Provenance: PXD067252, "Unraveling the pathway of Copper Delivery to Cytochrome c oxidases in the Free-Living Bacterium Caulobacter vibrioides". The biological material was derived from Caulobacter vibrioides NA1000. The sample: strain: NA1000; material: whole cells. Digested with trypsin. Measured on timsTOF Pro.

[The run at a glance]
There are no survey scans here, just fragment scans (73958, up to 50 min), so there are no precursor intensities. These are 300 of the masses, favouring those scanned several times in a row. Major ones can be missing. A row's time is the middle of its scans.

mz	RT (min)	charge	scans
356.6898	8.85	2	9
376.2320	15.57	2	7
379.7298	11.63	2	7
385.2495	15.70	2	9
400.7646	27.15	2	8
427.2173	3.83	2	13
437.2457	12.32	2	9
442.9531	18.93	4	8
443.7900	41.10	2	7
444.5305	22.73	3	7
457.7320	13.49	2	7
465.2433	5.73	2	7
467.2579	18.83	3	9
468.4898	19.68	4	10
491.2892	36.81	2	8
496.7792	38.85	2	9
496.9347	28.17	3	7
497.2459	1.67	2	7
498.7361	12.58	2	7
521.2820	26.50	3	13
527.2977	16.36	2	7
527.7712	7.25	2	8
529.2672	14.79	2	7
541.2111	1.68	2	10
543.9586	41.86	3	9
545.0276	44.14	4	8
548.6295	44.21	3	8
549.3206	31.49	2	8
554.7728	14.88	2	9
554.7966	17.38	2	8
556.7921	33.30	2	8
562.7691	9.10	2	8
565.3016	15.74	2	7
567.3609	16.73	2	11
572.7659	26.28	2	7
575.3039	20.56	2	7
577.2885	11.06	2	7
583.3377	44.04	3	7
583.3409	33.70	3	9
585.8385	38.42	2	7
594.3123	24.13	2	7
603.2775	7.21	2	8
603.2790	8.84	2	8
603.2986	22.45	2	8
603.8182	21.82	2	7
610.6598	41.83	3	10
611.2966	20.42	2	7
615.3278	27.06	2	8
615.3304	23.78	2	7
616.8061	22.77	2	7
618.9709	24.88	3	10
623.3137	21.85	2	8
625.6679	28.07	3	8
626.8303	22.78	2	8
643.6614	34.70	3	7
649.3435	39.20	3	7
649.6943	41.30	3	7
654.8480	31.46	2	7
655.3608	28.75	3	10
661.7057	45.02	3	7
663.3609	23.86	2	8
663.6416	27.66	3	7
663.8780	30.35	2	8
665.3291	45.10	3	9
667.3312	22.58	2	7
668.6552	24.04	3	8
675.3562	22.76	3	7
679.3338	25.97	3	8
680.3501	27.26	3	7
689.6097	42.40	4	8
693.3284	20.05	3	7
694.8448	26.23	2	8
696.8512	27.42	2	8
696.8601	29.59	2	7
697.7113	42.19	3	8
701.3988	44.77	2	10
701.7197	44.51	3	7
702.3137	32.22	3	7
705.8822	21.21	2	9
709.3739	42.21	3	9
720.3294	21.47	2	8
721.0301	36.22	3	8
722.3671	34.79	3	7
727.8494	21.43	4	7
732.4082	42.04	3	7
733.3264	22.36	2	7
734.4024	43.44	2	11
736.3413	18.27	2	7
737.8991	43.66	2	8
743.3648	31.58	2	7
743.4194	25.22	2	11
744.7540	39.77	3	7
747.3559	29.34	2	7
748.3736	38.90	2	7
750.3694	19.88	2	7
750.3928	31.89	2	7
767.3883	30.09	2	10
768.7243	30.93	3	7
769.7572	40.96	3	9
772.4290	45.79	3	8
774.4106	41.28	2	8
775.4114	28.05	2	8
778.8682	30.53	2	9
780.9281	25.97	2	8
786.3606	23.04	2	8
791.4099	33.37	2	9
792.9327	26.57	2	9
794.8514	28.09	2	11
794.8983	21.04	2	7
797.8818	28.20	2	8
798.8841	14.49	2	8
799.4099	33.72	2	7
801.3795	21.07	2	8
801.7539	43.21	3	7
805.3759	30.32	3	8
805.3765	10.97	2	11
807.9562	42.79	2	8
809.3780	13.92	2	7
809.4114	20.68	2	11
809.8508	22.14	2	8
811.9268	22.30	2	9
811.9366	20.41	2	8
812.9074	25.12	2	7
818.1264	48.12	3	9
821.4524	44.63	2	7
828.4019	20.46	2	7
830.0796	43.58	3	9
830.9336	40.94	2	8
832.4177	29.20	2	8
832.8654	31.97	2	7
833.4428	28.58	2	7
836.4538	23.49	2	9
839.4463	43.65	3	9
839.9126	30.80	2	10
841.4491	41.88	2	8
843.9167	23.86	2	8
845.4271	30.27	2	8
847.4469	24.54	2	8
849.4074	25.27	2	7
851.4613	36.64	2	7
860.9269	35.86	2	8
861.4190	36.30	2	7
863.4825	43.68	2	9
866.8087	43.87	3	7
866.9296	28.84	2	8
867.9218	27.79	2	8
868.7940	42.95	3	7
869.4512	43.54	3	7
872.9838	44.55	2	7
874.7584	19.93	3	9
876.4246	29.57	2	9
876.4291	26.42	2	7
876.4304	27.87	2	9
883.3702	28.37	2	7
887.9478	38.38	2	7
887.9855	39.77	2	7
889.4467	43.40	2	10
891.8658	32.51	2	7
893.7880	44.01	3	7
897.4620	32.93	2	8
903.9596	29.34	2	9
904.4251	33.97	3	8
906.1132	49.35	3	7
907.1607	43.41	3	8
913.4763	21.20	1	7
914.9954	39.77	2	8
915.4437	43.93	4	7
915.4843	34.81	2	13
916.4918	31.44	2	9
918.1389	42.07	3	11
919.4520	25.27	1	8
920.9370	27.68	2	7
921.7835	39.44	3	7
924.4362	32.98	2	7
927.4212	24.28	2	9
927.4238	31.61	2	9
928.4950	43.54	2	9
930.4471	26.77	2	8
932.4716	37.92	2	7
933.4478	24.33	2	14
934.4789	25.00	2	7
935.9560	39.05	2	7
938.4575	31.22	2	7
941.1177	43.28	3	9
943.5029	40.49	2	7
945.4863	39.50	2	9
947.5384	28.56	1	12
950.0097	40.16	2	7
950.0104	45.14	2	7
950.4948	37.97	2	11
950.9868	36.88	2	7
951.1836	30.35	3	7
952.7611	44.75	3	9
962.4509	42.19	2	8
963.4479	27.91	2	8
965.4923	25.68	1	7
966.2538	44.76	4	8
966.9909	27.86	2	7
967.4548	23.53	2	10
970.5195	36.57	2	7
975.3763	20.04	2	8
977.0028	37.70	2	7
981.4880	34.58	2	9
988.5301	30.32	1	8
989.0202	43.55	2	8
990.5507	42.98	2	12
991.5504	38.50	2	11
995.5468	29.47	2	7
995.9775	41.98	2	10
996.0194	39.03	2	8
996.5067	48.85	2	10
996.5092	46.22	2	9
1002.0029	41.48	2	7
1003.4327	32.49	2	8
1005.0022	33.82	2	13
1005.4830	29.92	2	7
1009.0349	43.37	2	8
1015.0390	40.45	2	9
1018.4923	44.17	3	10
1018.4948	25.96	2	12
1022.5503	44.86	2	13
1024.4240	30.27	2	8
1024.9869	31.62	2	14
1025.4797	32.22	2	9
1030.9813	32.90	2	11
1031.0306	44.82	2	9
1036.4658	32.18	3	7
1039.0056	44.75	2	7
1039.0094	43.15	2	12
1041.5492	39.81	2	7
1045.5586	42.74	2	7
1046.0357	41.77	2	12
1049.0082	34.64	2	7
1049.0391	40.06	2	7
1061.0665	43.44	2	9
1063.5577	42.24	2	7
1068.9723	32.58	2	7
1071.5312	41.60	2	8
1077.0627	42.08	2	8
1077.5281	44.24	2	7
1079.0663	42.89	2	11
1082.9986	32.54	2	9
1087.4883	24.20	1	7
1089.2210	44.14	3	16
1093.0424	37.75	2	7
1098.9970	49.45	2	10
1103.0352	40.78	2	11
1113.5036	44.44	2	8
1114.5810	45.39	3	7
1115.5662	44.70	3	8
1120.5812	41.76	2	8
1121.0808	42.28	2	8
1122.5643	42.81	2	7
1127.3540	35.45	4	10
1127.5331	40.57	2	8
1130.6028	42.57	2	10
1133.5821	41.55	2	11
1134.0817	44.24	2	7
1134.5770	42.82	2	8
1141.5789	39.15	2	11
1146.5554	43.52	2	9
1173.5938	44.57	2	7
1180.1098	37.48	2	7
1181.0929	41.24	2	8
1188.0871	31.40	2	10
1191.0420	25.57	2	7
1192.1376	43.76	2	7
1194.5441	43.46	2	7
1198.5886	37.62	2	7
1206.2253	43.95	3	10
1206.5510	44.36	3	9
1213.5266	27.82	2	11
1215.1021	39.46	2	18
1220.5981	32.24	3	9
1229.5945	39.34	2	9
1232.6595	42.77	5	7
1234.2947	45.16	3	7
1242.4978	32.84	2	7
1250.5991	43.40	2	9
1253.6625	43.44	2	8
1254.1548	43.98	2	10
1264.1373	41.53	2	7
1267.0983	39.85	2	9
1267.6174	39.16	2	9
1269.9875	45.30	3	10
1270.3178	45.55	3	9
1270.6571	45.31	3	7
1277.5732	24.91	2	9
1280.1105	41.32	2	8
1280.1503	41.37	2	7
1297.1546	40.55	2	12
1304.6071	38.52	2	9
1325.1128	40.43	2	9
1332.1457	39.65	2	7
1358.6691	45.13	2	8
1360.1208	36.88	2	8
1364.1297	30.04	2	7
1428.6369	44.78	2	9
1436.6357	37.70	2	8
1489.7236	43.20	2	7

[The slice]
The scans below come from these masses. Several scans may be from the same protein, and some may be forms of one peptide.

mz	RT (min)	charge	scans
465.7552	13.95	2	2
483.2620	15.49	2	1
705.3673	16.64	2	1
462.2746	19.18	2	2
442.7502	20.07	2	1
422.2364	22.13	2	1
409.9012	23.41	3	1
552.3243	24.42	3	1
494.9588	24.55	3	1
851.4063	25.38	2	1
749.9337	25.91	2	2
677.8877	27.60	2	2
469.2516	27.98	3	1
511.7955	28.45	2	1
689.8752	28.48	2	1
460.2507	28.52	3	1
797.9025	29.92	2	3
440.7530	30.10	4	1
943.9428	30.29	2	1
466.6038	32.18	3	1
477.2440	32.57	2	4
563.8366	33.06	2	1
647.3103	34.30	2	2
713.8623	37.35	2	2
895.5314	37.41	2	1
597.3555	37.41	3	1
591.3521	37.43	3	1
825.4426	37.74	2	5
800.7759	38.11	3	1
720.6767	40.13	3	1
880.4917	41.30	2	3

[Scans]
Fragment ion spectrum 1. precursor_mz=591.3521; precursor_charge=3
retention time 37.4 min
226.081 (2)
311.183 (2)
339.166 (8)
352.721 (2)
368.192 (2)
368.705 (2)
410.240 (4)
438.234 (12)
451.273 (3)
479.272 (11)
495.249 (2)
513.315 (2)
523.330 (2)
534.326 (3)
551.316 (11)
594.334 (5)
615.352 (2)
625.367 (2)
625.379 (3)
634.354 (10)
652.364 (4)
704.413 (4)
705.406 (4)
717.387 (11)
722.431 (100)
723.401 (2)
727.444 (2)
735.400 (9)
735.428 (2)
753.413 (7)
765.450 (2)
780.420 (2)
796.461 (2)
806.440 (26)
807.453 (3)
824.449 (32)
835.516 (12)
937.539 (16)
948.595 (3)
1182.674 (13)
Fragment ions:
y6	625.379
y7	722.431
y8	835.516
y9	948.595
b2	226.081
b3	339.166
b4	438.234
b5	551.316
b6	652.364
b7	753.413
b8	824.449
b9	937.539
y7-NH3	705.406
b6-H2O	634.354
b7-H2O	735.400
b8-H2O	806.440
a4	410.240
internal PGR	311.183
internal PGRPA	479.272
Peptide call: QD(-h2o)IVITTALIPGRPAPK (prob. 60%); or QDIVIT(-h2o)TALIPGRPAPK (prob. 25%)
The fragments leave the site open.
Protein: NAD(P) transhydrogenase subunit alpha part 1 (CCNA_03414, A0A0H3CC88), if the peptide is right

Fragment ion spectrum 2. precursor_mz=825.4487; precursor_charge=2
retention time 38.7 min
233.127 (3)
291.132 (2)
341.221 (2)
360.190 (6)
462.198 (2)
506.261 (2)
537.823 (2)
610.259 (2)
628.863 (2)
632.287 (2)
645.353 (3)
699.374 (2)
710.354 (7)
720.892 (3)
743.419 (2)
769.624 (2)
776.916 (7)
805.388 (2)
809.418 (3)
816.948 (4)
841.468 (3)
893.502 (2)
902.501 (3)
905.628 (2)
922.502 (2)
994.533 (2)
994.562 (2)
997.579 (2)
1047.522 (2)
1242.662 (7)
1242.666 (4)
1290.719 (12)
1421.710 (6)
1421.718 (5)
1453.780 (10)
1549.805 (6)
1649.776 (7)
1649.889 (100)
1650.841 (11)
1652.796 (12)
Fragment ions:
y7	710.354
y8	809.418
y9	922.502
y13	1290.719
y14	1453.780
b3	360.190
b8	841.468
b10	997.579
precursor-NH3++	816.948
precursor	1649.889
Peptide call: VPYPTVALVGYTNAGK (prob. 90%)
Protein: GTPase HflX (hflX, A0A0H3C7H6)

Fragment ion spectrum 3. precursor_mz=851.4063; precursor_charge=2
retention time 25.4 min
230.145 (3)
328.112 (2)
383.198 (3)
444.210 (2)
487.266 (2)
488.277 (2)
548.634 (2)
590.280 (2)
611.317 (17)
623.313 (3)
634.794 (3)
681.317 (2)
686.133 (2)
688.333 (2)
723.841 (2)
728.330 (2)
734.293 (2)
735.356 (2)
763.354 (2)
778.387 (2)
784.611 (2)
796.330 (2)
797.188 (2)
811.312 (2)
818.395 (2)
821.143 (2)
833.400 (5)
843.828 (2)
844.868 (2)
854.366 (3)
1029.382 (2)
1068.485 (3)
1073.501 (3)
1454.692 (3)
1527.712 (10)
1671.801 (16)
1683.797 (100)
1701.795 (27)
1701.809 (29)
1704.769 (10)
Fragment ions: no ion series assigned
Peptide call: unassigned

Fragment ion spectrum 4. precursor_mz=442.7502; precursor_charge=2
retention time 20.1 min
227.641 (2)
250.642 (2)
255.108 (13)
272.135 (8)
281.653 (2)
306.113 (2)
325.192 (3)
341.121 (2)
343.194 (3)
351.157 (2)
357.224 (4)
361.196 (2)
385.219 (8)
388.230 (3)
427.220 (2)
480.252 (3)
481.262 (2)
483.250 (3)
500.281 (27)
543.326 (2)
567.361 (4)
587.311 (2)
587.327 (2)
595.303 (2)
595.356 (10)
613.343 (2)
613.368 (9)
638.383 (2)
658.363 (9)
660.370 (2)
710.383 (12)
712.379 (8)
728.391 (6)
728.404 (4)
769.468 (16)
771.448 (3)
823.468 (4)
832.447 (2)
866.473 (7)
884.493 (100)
Fragment ions:
y4	500.281
y4++	250.642
y5	613.368
y6	769.468
b2	272.135
b3	385.219
b5	595.356
b6	710.383
y4-NH3	483.250
b2-NH3	255.108
a3	357.224
a5	567.361
precursor	884.493
Peptide call: DRIPLDR (prob. 98%)
Protein: Conserved hypothetical membrane protein (CCNA_02921, A0A0H3CBS8)

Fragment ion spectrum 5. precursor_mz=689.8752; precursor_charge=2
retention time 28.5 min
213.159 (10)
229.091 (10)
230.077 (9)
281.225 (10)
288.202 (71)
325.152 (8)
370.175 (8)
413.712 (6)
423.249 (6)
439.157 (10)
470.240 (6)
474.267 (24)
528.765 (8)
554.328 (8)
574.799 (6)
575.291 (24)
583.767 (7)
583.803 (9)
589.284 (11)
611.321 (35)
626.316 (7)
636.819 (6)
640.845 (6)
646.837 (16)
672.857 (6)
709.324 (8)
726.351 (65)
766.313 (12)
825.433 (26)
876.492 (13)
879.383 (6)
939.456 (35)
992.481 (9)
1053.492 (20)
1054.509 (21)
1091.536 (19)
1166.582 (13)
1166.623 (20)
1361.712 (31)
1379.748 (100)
Fragment ions:
y2	288.202
y4	474.267
y5	611.321
y6	726.351
y7	825.433
y8	939.456
y8++	470.240
y9	1053.492
y10	1166.582
y10++	583.803
b2	213.159
b5	554.328
b10	1091.536
y6-NH3	709.324
y10-H2O++	574.799
y10-NH3++	575.291
internal NN	229.091
internal DHAD	439.157
Peptide call: VLLNNVDHADLR (prob. 99%)
Protein: SapC family protein (CCNA_01052, A0A0H3C718)

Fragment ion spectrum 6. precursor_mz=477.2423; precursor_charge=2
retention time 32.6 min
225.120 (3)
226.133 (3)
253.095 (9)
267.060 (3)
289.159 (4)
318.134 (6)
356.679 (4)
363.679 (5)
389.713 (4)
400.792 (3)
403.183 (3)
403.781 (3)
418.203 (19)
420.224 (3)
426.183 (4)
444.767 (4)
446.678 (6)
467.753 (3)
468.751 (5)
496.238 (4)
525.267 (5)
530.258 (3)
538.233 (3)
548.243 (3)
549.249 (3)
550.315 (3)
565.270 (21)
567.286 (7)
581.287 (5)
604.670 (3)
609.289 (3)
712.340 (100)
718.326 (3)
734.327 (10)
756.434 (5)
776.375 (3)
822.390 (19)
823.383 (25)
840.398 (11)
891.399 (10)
Fragment ions:
y2	289.159
y3	418.203
y4	565.270
y5	712.340
y6	840.398
y4-NH3	548.243
b2-NH3	225.120
Peptide call: LQFFQ(deam)NR (prob. 90%); or LQFFQN(deam)R (prob. 10%)
The fragments leave the site open.

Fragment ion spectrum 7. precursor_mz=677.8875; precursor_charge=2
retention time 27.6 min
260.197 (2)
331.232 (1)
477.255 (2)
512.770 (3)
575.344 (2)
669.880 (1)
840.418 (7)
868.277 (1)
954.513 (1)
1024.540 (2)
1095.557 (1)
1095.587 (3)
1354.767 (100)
Fragment ions:
y2	260.197
y3	331.232
b8	840.418
b9++	477.255
b10	1024.540
b10++	512.770
b11	1095.587
precursor	1354.767
Peptide call: VRAPESAEIAALK (prob. 90%)
Protein: NAD(P) transhydrogenase subunit alpha part 1 (CCNA_03414, A0A0H3CC88)

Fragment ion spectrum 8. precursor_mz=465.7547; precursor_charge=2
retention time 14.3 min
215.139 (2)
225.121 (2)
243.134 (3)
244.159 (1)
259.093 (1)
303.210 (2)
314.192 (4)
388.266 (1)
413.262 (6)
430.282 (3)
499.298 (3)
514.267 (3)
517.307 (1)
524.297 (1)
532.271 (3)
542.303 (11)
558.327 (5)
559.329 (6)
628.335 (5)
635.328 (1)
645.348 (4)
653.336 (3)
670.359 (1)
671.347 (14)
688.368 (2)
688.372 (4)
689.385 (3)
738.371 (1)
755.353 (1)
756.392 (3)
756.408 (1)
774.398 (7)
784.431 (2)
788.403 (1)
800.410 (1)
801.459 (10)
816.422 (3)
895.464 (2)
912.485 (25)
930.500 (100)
Fragment ions:
y3	430.282
y4	559.329
y5	688.372
y6	801.459
b2	243.134
b6	756.392
y2-NH3	314.192
y3-NH3	413.262
y4-NH3	542.303
y5-H2O	670.359
y5-NH3	671.347
y6-NH3	784.431
b2-H2O	225.121
b6-H2O	738.371
a2	215.139
precursor	930.500
Peptide call: ELEEVRR (prob. 99%)
Protein: GTPase HflX (hflX, A0A0H3C7H6)

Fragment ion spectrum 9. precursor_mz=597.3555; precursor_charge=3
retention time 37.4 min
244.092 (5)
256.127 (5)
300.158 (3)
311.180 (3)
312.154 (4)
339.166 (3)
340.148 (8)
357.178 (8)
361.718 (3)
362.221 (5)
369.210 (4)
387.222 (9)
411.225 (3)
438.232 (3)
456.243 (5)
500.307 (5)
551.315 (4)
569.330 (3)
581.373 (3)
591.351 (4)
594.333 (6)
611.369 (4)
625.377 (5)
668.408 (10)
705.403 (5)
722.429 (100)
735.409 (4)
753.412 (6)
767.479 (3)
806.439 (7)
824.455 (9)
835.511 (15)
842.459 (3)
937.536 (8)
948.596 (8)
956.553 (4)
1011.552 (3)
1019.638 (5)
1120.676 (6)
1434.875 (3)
Fragment ions:
y6	625.377
y7	722.429
y7++	361.718
y8	835.511
y9	948.596
y10	1019.638
y11	1120.676
y12++	611.369
b2	244.092
b3	357.178
b4	456.243
b5	569.330
b8	842.459
y7-NH3	705.403
b3-H2O	339.166
b3-NH3	340.148
b4-H2O	438.232
b5-H2O	551.315
b7-H2O	753.412
b8-H2O	824.455
b9-H2O	937.536
precursor-H2O+++	591.351
internal PGR	311.180
internal ITTA	387.222
Peptide call: QDIVITTALIPGRPAPK (prob. 99%)
Protein: NAD(P) transhydrogenase subunit alpha part 1 (CCNA_03414, A0A0H3CC88)

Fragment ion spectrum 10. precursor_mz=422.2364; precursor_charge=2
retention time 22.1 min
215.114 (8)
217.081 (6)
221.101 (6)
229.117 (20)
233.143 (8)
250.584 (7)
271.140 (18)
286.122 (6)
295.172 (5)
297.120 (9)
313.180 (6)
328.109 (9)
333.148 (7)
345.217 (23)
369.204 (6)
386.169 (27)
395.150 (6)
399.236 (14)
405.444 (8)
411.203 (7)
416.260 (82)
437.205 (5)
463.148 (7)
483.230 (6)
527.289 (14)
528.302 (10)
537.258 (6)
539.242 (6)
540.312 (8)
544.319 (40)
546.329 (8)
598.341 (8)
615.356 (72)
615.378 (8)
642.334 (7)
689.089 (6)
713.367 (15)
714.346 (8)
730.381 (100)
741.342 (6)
Fragment ions:
y4	416.260
y5	544.319
y6	615.356
y7	730.381
b2	229.117
y2-NH3	215.114
y4-NH3	399.236
y5-NH3	527.289
internal AQA	271.140
internal DAQA	386.169
Peptide call: LDAQALGR (prob. 98%)
Protein: GTPase HflX (hflX, A0A0H3C7H6)

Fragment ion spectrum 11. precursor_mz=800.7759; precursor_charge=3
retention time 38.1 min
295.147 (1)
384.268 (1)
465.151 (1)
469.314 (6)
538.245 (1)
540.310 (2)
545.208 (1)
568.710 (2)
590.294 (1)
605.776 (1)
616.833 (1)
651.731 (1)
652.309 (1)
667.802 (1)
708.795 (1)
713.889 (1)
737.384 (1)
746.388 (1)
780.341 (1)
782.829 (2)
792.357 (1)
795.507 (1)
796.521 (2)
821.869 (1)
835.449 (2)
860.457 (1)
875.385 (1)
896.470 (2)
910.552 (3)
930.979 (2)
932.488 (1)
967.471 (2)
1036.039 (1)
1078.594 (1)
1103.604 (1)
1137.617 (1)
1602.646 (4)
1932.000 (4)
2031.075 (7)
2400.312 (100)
Fragment ions:
y10	1103.604
y13++	746.388
y17++	930.979
y18	1932.000
y19	2031.075
b5	469.314
b9	795.507
b16++	835.449
y13-H2O++	737.384
precursor	2400.312
Peptide call: KGAIVAAALNPYQDKETLDALAK (prob. 90%)
Protein: NAD(P) transhydrogenase subunit alpha part 1 (CCNA_03414, A0A0H3CC88)

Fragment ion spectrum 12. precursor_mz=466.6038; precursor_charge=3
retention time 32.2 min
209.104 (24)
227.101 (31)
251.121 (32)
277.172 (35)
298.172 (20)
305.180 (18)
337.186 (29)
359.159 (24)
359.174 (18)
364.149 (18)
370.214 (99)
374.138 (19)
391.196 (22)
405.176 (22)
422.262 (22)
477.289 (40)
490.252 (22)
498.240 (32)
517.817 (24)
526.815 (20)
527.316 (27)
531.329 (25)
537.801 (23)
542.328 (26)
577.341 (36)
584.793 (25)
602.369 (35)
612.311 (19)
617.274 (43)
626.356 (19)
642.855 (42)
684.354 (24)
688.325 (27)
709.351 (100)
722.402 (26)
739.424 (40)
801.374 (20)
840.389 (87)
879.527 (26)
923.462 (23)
Fragment ions:
y4	531.329
y5	602.369
y6	739.424
y6++	370.214
y9++	526.815
y10++	577.341
y11++	642.855
y6-NH3	722.402
y9-H2O++	517.817
y9++ isotope	527.316
Peptide call: LMTTLVHALKDR (prob. 99%)
Protein: 3-ketoacyl-CoA thiolase (CCNA_00820, A0A0H3C6D4)

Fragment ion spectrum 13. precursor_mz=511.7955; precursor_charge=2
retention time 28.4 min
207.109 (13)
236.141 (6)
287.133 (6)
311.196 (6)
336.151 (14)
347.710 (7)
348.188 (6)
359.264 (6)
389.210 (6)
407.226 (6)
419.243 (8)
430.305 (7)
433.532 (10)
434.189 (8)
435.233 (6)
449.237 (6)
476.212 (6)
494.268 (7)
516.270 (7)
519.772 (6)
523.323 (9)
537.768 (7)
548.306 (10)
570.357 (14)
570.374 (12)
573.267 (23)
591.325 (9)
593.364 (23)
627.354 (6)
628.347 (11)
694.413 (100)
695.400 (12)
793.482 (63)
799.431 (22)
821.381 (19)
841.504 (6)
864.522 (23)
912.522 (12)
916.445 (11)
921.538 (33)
Fragment ions:
y3	359.264
y4	430.305
y5	593.364
y6	694.413
y6++	347.710
y7	793.482
y8	864.522
y9	921.538
internal TYAI	449.237
Peptide call: TGAVTYAIVK (prob. 99%)
Protein: Lipid-A-disaccharide synthase (lpxB, A0A0H3C7X4)

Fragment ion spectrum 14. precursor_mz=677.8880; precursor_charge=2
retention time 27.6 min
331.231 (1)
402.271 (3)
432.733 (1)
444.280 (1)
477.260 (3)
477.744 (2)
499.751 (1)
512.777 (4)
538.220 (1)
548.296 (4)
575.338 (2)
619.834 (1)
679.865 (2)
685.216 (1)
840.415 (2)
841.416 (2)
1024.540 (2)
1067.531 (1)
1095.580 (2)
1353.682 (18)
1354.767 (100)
Same precursor as scan 7 and at about the same time. The peaks in common include that scan's b8, b9++, b10, b10++, b11 and y3.
Fragment ions:
y3	331.231
y4	402.271
b8	840.415
b9++	477.260
b10	1024.540
b10++	512.777
b11	1095.580
b11++	548.296
y12-NH3++	619.834
precursor	1354.767
Peptide call: VRAPESAEIAALK (prob. 90%)
Protein: NAD(P) transhydrogenase subunit alpha part 1 (CCNA_03414, A0A0H3CC88)

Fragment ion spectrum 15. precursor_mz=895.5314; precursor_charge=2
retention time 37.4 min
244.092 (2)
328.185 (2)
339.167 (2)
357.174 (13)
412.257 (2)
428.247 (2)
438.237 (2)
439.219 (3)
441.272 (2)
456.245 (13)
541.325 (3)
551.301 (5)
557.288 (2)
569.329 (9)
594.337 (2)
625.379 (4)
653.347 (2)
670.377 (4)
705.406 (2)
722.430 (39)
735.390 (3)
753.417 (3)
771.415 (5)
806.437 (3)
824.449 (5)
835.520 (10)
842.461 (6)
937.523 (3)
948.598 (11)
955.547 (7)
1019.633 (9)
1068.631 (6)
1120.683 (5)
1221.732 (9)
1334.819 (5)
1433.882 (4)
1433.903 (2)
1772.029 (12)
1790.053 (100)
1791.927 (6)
Same neutral mass as scan 9, in a different charge state and at about the same time. Shared peaks include that scan's b5, b8, y6, y7, y8, y9, y10 and y11.
Fragment ions:
y4	412.257
y6	625.379
y7	722.430
y8	835.520
y9	948.598
y10	1019.633
y11	1120.683
y12	1221.732
y13	1334.819
y14	1433.882
b2	244.092
b3	357.174
b4	456.245
b5	569.329
b6	670.377
b8	842.461
b9	955.547
b10	1068.631
y7-NH3	705.406
b3-H2O	339.167
b4-H2O	438.237
b4-NH3	439.219
b6-NH3	653.347
b7-H2O	753.417
b8-H2O	824.449
a4	428.247
precursor	1790.053
internal DIV	328.185
internal DIVI	441.272
Peptide call: QDIVITTALIPGRPAPK (prob. 99%)
Protein: NAD(P) transhydrogenase subunit alpha part 1 (CCNA_03414, A0A0H3CC88)

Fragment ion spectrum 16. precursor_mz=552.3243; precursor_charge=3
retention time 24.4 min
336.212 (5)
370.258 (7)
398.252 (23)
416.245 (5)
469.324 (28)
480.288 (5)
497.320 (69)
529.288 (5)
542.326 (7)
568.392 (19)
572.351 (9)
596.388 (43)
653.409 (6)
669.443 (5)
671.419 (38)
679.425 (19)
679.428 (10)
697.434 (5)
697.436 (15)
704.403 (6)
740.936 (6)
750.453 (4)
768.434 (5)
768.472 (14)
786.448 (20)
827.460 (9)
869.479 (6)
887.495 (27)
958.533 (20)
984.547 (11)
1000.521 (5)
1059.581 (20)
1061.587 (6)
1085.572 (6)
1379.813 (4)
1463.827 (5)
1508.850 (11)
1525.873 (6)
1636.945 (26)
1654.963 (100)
Fragment ions:
y5	572.351
y6	671.419
y6++	336.212
y7	786.448
y8	887.495
y9	958.533
y10	1059.581
b4	398.252
b5	497.320
b6	596.388
b7	697.436
b8	768.472
b10	984.547
b14++	704.403
b15	1508.850
y6-H2O	653.409
y7-H2O	768.434
y8-H2O	869.479
b5-NH3	480.288
b7-H2O	679.425
a4	370.258
a5	469.324
a6	568.392
a7	669.443
precursor	1654.963
Peptide call: RLGAVVTATDVRPATK (prob. 99%)
Protein: NAD(P) transhydrogenase subunit alpha part 1 (CCNA_03414, A0A0H3CC88)

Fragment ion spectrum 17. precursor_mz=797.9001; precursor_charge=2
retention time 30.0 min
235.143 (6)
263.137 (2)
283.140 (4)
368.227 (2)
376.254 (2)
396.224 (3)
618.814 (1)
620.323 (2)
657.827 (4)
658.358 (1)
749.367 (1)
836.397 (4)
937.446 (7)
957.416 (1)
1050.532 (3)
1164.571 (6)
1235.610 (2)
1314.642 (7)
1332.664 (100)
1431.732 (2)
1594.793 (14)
Fragment ions:
y7	937.446
y9	1164.571
y11	1332.664
y12	1431.732
b2	263.137
b6	658.358
y11-H2O	1314.642
y11-H2O++	657.827
a2	235.143
precursor	1594.793
Peptide call: YVAPQVWAYREGR (prob. 85%)
Protein: Lipid-A-disaccharide synthase (lpxB, A0A0H3C7X4)

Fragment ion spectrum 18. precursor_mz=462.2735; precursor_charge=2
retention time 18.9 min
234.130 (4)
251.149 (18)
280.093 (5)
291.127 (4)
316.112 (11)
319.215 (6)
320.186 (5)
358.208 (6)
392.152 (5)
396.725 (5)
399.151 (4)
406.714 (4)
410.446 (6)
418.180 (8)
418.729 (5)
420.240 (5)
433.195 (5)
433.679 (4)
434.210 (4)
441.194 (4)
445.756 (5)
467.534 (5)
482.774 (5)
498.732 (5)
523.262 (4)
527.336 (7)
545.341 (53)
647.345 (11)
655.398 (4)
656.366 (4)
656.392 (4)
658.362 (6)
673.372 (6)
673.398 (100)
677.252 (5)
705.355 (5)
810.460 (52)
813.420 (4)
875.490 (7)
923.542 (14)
Fragment ions:
y5	545.341
y6	673.398
y7	810.460
b2	251.149
b5	523.262
y5-H2O	527.336
y6-NH3	656.366
y7-H2O++	396.725
precursor	923.542
Peptide call: LHQSGLLR (prob. 99%)
Protein: SapC family protein (CCNA_01052, A0A0H3C718)

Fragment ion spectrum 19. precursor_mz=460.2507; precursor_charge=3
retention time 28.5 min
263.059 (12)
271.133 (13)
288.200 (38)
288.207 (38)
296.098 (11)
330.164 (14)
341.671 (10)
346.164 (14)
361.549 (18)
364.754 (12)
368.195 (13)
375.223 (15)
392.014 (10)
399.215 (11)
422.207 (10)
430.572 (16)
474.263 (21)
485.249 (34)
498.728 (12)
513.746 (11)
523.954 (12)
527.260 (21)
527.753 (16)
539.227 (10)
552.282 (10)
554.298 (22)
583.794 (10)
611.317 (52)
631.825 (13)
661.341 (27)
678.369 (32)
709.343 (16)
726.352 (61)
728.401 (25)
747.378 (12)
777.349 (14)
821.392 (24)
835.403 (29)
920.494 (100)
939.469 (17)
Same neutral mass as scan 5, in a different charge state and at about the same time. Recurring here: that scan's y2, y4, y5, y6, y8 and y10++.
Fragment ions:
y2	288.200
y4	474.263
y5	611.317
y6	726.352
y8	939.469
y9++	527.260
y10++	583.794
y11-NH3++	631.825
Peptide call: VLLNNVDHADLR (prob. 99%)
Protein: SapC family protein (CCNA_01052, A0A0H3C718)

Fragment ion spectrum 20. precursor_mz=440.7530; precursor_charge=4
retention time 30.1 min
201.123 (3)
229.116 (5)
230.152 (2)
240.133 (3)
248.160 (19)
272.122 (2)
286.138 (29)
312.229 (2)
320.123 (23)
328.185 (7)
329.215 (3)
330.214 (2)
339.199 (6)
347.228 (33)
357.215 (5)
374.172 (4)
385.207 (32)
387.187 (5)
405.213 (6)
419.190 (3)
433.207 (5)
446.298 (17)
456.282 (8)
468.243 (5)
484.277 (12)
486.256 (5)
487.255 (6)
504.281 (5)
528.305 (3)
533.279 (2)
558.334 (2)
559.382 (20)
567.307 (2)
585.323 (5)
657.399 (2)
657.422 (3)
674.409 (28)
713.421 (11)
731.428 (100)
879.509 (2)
Fragment ions:
y2	248.160
y3	347.228
y4	446.298
y5	559.382
y2-H2O	230.152
y3-H2O	329.215
b3-H2O	374.172
b4-H2O	487.255
internal LVV	312.229
internal PTTS	387.187
Peptide call: YDILPTTSGGVPLVVTK (prob. 90%)
Protein: Conserved hypothetical membrane protein (CCNA_02921, A0A0H3CBS8)

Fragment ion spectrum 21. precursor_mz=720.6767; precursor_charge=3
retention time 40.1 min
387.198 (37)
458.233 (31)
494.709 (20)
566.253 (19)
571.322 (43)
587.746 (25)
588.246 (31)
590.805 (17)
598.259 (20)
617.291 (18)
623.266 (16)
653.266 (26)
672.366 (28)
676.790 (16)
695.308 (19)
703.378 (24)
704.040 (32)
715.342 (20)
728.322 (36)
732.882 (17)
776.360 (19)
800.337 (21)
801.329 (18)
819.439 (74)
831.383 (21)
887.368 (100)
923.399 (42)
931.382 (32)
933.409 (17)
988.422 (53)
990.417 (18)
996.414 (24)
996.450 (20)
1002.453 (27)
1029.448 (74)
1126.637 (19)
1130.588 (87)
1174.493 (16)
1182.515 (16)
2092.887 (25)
Fragment ions:
y3	387.198
y4	458.233
y5	571.322
y6	672.366
y7	819.439
y10	1130.588
b5	566.253
b8	931.382
Peptide call: LDEHASYDVPDVFTIAPDR (prob. 90%)
Protein: SapC family protein (CCNA_01052, A0A0H3C718)

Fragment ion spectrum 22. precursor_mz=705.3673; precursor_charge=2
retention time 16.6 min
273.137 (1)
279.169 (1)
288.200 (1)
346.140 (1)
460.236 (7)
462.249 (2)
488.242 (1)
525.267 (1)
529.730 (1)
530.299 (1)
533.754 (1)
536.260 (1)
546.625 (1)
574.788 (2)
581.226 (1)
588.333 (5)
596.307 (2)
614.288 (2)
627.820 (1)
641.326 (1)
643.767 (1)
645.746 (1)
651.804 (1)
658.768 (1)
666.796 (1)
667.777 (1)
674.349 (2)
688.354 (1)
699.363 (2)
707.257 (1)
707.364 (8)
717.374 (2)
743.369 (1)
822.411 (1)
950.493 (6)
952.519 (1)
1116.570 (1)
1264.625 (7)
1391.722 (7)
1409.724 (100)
Fragment ions:
y4	460.236
y5	588.333
y6	717.374
y9	1116.570
b4	530.299
b6	822.411
b7	950.493
y6-H2O	699.363
precursor	1409.724
Peptide call: RHVHYEKPSEK (prob. 90%)
Protein: Small ribosomal subunit protein bS21 (rpsU, Q9A3A7)

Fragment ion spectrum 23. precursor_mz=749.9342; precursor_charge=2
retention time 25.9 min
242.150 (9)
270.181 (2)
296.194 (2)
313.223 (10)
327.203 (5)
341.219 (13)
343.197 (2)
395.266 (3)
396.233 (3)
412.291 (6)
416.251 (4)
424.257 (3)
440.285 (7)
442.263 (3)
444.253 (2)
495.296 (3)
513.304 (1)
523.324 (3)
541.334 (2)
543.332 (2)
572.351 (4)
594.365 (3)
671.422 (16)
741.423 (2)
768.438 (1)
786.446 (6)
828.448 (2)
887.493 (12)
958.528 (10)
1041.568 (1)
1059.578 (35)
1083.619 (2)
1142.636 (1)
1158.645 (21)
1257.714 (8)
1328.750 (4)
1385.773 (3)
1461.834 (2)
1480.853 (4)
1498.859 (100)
Against scan 16, this peptide measures about 156.10 Da lighter. The peaks in common include scan 16's y5, y6, y7, y8, y9 and y10. Moved by the same mass: scan 16's b4 to 242.150 (b3 here), b5 to 341.219 (b4 here), b6 to 440.285 (b5 here), b7 to 541.334 (b6 here), b10 to 828.448 (b9 here).
Fragment ions:
y4	416.251
y5	572.351
y6	671.422
y7	786.446
y8	887.493
y8++	444.253
y9	958.528
y10	1059.578
y11	1158.645
y12	1257.714
y13	1328.750
y14	1385.773
b3	242.150
b4	341.219
b5	440.285
b6	541.334
b9	828.448
b11	1083.619
y7-H2O	768.438
y10-H2O	1041.568
b6-H2O	523.324
b7-H2O	594.365
a4	313.223
a5	412.291
precursor-NH3++	741.423
precursor	1498.859
internal AVV	270.181
internal GAVV	327.203
Peptide call: LGAVVTATDVRPATK (prob. 99%)
Protein: NAD(P) transhydrogenase subunit alpha part 1 (CCNA_03414, A0A0H3CC88)

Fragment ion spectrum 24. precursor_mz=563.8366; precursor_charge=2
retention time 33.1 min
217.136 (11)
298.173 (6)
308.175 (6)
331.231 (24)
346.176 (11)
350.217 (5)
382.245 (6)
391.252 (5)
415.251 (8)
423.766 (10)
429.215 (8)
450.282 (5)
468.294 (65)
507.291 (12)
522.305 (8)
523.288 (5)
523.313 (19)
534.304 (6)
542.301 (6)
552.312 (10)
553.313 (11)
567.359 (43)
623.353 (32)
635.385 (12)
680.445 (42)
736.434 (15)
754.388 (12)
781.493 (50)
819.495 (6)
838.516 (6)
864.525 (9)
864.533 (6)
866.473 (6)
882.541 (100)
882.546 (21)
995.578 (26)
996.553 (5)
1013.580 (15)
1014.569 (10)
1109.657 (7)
Compared with scan 12, this peptide measures about 271.13 Da lighter. Shifted by that mass, divided by the ion's charge: that scan's y5 to 331.231 (y3 here), y6 to 468.294 (y4 here), y9++ to 391.252 (y7++ here), y11++ to 507.291 (y9++ here).
Fragment ions:
y3	331.231
y4	468.294
y5	567.359
y6	680.445
y7	781.493
y7++	391.252
y8	882.541
y9	1013.580
y9++	507.291
b3	346.176
y4-H2O	450.282
y7-H2O++	382.245
y8-H2O	864.533
y9-H2O	995.578
y9-NH3	996.553
b4-H2O	429.215
b5-H2O	542.301
a2	217.136
internal LVH	350.217
internal TTLV	415.251
Peptide call: LMTTLVHALK (prob. 99%)
Protein: 3-ketoacyl-CoA thiolase (CCNA_00820, A0A0H3C6D4)

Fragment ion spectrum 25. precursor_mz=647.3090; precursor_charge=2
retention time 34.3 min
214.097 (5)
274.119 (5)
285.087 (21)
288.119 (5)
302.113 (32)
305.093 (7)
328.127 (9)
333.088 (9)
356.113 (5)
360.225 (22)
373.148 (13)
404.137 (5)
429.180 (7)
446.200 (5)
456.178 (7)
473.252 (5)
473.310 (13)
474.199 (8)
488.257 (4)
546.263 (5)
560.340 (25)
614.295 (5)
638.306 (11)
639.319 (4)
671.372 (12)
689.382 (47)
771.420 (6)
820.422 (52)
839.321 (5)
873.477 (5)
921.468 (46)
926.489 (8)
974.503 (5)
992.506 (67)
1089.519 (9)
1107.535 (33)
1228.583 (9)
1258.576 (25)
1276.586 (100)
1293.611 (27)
Fragment ions:
y4	360.225
y5	473.310
y6	560.340
y7	689.382
y8	820.422
y9	921.468
y10	992.506
y11	1107.535
b2	302.113
b3	373.148
b4	474.199
y7-H2O	671.372
y10-H2O	974.503
y11-H2O	1089.519
a2	274.119
a4	446.200
precursor-H2O++	638.306
precursor	1293.611
internal DAT	288.119
Peptide call: WDATMESIGGVK (prob. 99%)
Protein: 3-ketoacyl-CoA thiolase (CCNA_00820, A0A0H3C6D4)

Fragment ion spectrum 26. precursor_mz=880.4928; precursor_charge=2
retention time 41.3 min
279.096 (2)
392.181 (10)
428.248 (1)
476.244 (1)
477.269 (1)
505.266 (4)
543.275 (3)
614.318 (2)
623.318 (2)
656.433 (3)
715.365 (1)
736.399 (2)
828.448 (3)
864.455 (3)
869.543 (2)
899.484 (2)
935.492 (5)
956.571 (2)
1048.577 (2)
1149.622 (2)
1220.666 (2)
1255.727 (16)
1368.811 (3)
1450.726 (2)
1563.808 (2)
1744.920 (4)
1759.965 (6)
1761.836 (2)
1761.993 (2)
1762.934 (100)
Fragment ions:
y6	656.433
y9	869.543
y10	956.571
y13	1255.727
y14	1368.811
b2	279.096
b3	392.181
b4	505.266
a4	477.269
Peptide call: YDILPTTSGGVPLVVTK (prob. 90%)
Protein: Conserved hypothetical membrane protein (CCNA_02921, A0A0H3CBS8)

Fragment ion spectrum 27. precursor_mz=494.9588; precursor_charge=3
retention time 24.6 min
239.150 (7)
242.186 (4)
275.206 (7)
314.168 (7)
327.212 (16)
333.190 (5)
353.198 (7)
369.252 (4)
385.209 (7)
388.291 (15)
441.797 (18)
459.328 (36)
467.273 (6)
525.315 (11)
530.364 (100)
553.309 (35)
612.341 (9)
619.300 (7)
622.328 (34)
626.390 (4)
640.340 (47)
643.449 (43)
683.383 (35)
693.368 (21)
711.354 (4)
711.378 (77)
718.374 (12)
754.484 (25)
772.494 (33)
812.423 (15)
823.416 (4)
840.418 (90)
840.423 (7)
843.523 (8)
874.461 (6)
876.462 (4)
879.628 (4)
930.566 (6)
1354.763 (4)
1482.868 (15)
Relative to scan 14, the neutral mass is about 128.09 Da heavier. Shared peaks include that scan's b8. Moved by the same mass: that scan's y3 to 459.328 (y4 here), y4 to 530.364 (y5 here).
Fragment ions:
y2	275.206
y3	388.291
y4	459.328
y5	530.364
y6	643.449
y7	772.494
y8	843.523
y9	930.566
b3	327.212
b5	553.309
b6	640.340
b7	711.378
b8	840.423
y7-H2O	754.484
b2-NH3	239.150
b6-H2O	622.328
b7-H2O	693.368
a5	525.315
a6	612.341
a7	683.383
a8	812.423
precursor	1482.868
internal LK	242.186
internal AEI	314.168
internal IAAL	369.252
internal AEIA	385.209
Peptide call: VRAPESAEIAALKK (prob. 99%)
Protein: NAD(P) transhydrogenase subunit alpha part 1 (CCNA_03414, A0A0H3CC88)

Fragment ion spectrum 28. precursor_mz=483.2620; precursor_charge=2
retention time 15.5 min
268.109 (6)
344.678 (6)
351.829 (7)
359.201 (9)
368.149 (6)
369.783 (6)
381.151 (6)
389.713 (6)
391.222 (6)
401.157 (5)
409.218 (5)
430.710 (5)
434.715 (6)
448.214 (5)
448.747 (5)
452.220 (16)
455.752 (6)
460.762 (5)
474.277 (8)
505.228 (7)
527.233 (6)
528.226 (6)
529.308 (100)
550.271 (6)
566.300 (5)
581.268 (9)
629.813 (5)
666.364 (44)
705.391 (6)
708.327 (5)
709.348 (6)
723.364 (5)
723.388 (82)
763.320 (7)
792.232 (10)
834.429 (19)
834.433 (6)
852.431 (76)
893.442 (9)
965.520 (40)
Fragment ions:
y3	359.201
y5	529.308
y6	666.364
y7	723.388
y8	852.431
precursor	965.520
internal EGHG	381.151
Peptide call: IEGHGLSPR (prob. 99%)
Protein: Conserved hypothetical membrane protein (CCNA_02921, A0A0H3CBS8)

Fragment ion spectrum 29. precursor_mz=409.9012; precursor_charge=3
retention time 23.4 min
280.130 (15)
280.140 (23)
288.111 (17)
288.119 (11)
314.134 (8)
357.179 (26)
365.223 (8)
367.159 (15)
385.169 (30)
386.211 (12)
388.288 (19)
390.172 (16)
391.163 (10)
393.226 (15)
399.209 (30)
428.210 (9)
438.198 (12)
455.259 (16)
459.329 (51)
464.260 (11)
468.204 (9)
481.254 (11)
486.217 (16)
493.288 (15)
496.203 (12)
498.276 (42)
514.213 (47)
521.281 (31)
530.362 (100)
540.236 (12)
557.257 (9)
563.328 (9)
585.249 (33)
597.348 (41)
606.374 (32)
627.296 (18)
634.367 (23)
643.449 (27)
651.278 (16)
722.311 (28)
Against scan 27, this peptide measures about 255.17 Da lighter. The peaks in common include that scan's y3, y4, y5 and y6. Shifted by that mass: that scan's b6 to 385.169 (b4 here), b8 to 585.249 (b6 here).
Fragment ions:
y3	388.288
y4	459.329
y5	530.362
y6	643.449
b4	385.169
b6	585.249
b3-H2O	280.130
b4-H2O	367.159
b5-H2O	438.198
a6	557.257
internal ESA	288.119
internal PES	314.134
internal PESAE	514.213
internal PESAEI	627.296
Peptide call: APESAEIAALKK (prob. 90%)
Protein: NAD(P) transhydrogenase subunit alpha part 1 (CCNA_03414, A0A0H3CC88)

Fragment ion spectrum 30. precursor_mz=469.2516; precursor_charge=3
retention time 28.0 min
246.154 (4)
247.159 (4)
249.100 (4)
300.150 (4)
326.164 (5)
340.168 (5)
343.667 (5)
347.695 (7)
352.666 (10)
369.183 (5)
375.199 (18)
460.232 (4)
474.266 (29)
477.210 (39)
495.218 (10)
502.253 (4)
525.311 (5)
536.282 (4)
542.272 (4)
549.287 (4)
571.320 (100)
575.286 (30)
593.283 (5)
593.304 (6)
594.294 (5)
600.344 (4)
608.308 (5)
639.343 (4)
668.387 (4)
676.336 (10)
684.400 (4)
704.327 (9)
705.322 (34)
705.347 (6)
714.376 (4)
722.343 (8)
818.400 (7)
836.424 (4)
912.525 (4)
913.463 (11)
Fragment ions:
y2	246.154
y3	375.199
y4	474.266
y5	571.320
y6	684.400
y8	912.525
y11++	639.343
b5	593.304
b6	722.343
b4-NH3	477.210
b5-H2O	575.286
b6-H2O	704.327
b6-NH3	705.322
b6-H2O++	352.666
b7-NH3	818.400
internal EHVE	495.218
Peptide call: QVEHVEIPVEAR (prob. 99%)
Protein: Conserved hypothetical membrane protein (CCNA_02921, A0A0H3CBS8)

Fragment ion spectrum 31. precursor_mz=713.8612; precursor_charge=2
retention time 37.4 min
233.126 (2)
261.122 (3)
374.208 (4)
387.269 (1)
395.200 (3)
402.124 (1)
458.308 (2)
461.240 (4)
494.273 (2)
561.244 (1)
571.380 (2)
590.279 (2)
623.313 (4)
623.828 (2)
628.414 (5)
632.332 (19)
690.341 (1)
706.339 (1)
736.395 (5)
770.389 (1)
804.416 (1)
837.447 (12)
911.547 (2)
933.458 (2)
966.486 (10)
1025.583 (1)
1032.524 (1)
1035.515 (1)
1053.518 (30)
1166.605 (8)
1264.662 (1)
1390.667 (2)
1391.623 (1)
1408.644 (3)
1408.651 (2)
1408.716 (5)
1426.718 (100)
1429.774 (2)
Fragment ions:
y9	1053.518
y10	1166.605
b2	261.122
b3	374.208
y9-H2O	1035.515
precursor	1426.718
Peptide call: M(ox)LLNNVDHADLR (prob. 60%)
Protein: a variant or close relative of SapC family protein (CCNA_01052, A0A0H3C718), if the peptide is right

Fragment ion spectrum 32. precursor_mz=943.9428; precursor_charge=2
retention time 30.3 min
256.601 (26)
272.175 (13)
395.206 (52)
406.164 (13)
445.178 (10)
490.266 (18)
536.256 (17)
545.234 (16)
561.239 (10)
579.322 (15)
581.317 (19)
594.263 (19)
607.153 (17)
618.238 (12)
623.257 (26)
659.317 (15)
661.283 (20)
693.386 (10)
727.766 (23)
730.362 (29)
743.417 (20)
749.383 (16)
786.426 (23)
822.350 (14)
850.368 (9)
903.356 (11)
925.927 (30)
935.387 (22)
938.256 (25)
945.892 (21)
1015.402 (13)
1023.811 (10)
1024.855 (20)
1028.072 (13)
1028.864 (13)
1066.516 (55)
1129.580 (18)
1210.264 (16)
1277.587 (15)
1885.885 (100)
Fragment ions:
y3	395.206
y5	579.322
y10	1066.516
b5	561.239
Peptide call: AQVM(ox)DM(ox)LSSQANLAGYR (prob. 90%)
Protein: NAD(P) transhydrogenase subunit alpha part 1 (CCNA_03414, A0A0H3CC88)

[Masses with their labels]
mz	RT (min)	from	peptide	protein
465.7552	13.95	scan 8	ELEEVRR	hflX
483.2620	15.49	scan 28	IEGHGLSPR	Conserved hypothetical membrane protein (A0A0H3CBS8)
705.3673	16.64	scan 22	RHVHYEKPSEK	rpsU
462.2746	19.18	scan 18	LHQSGLLR	SapC family protein (A0A0H3C718)
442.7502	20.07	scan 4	DRIPLDR	Conserved hypothetical membrane protein (A0A0H3CBS8)
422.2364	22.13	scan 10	LDAQALGR	hflX
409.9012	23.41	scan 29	APESAEIAALKK	NAD(P) transhydrogenase subunit alpha part 1 (A0A0H3CC88)
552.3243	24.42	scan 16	RLGAVVTATDVRPATK	NAD(P) transhydrogenase subunit alpha part 1 (A0A0H3CC88)
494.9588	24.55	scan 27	VRAPESAEIAALKK	NAD(P) transhydrogenase subunit alpha part 1 (A0A0H3CC88)
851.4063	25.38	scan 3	no label	-
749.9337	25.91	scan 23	LGAVVTATDVRPATK	NAD(P) transhydrogenase subunit alpha part 1 (A0A0H3CC88)
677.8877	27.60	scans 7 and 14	VRAPESAEIAALK	NAD(P) transhydrogenase subunit alpha part 1 (A0A0H3CC88)
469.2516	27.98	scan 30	QVEHVEIPVEAR	Conserved hypothetical membrane protein (A0A0H3CBS8)
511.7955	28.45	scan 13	TGAVTYAIVK	lpxB
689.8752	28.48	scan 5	VLLNNVDHADLR	SapC family protein (A0A0H3C718)
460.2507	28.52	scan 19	VLLNNVDHADLR	SapC family protein (A0A0H3C718)
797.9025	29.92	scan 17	YVAPQVWAYREGR	lpxB
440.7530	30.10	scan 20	YDILPTTSGGVPLVVTK	Conserved hypothetical membrane protein (A0A0H3CBS8)
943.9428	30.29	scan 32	AQVM(ox)DM(ox)LSSQANLAGYR	NAD(P) transhydrogenase subunit alpha part 1 (A0A0H3CC88)
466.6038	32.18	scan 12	LMTTLVHALKDR	3-ketoacyl-CoA thiolase (A0A0H3C6D4)
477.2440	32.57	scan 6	LQFFQ(deam)NR (site uncertain)	-
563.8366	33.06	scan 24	LMTTLVHALK	3-ketoacyl-CoA thiolase (A0A0H3C6D4)
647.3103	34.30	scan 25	WDATMESIGGVK	3-ketoacyl-CoA thiolase (A0A0H3C6D4)
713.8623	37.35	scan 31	M(ox)LLNNVDHADLR (uncertain)	a variant or close relative of SapC family protein (A0A0H3C718), if the peptide is right
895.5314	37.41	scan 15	QDIVITTALIPGRPAPK	NAD(P) transhydrogenase subunit alpha part 1 (A0A0H3CC88)
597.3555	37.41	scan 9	QDIVITTALIPGRPAPK	NAD(P) transhydrogenase subunit alpha part 1 (A0A0H3CC88)
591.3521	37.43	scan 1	QD(-h2o)IVITTALIPGRPAPK (uncertain)	NAD(P) transhydrogenase subunit alpha part 1 (A0A0H3CC88), if the peptide is right
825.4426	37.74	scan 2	VPYPTVALVGYTNAGK	hflX
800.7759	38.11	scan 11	KGAIVAAALNPYQDKETLDALAK	NAD(P) transhydrogenase subunit alpha part 1 (A0A0H3CC88)
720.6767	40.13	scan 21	LDEHASYDVPDVFTIAPDR	SapC family protein (A0A0H3C718)
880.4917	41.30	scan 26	YDILPTTSGGVPLVVTK	Conserved hypothetical membrane protein (A0A0H3CBS8)

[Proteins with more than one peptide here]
- Scans 2, 8 and 10: 3 peptides of GTPase HflX (hflX, A0A0H3C7H6). These scans cover residues 193-199, 211-226 and 424-431 of its 446 residues.
- Scans 4, 20, 26, 28 and 30: 4 peptides of Conserved hypothetical membrane protein (CCNA_02921, A0A0H3CBS8). These scans cover residues 122-137, 225-236 and 370-386 of its 574 residues.
- Scans 5, 18, 19 and 21: 3 peptides of SapC family protein (CCNA_01052, A0A0H3C718). These scans cover residues 4-15, 176-194 and 206-213 of its 240 residues. Scan 31 may belong here too.
- Scans 7, 9, 11, 14, 15, 16, 23, 27, 29 and 32: 8 peptides of NAD(P) transhydrogenase subunit alpha part 1 (CCNA_03414, A0A0H3CC88). These scans cover residues 77-112, 129-145, 191-206 and 256-272 of its 380 residues. Scan 1 may belong here too.
- Scans 12, 24 and 25: 3 peptides of 3-ketoacyl-CoA thiolase (CCNA_00820, A0A0H3C6D4). These scans cover residues 220-231 and 355-366 of its 390 residues.
- Scans 13 and 17: 2 peptides of Lipid-A-disaccharide synthase (lpxB, A0A0H3C7X4). These scans cover residues 125-137 and 299-308 of its 398 residues.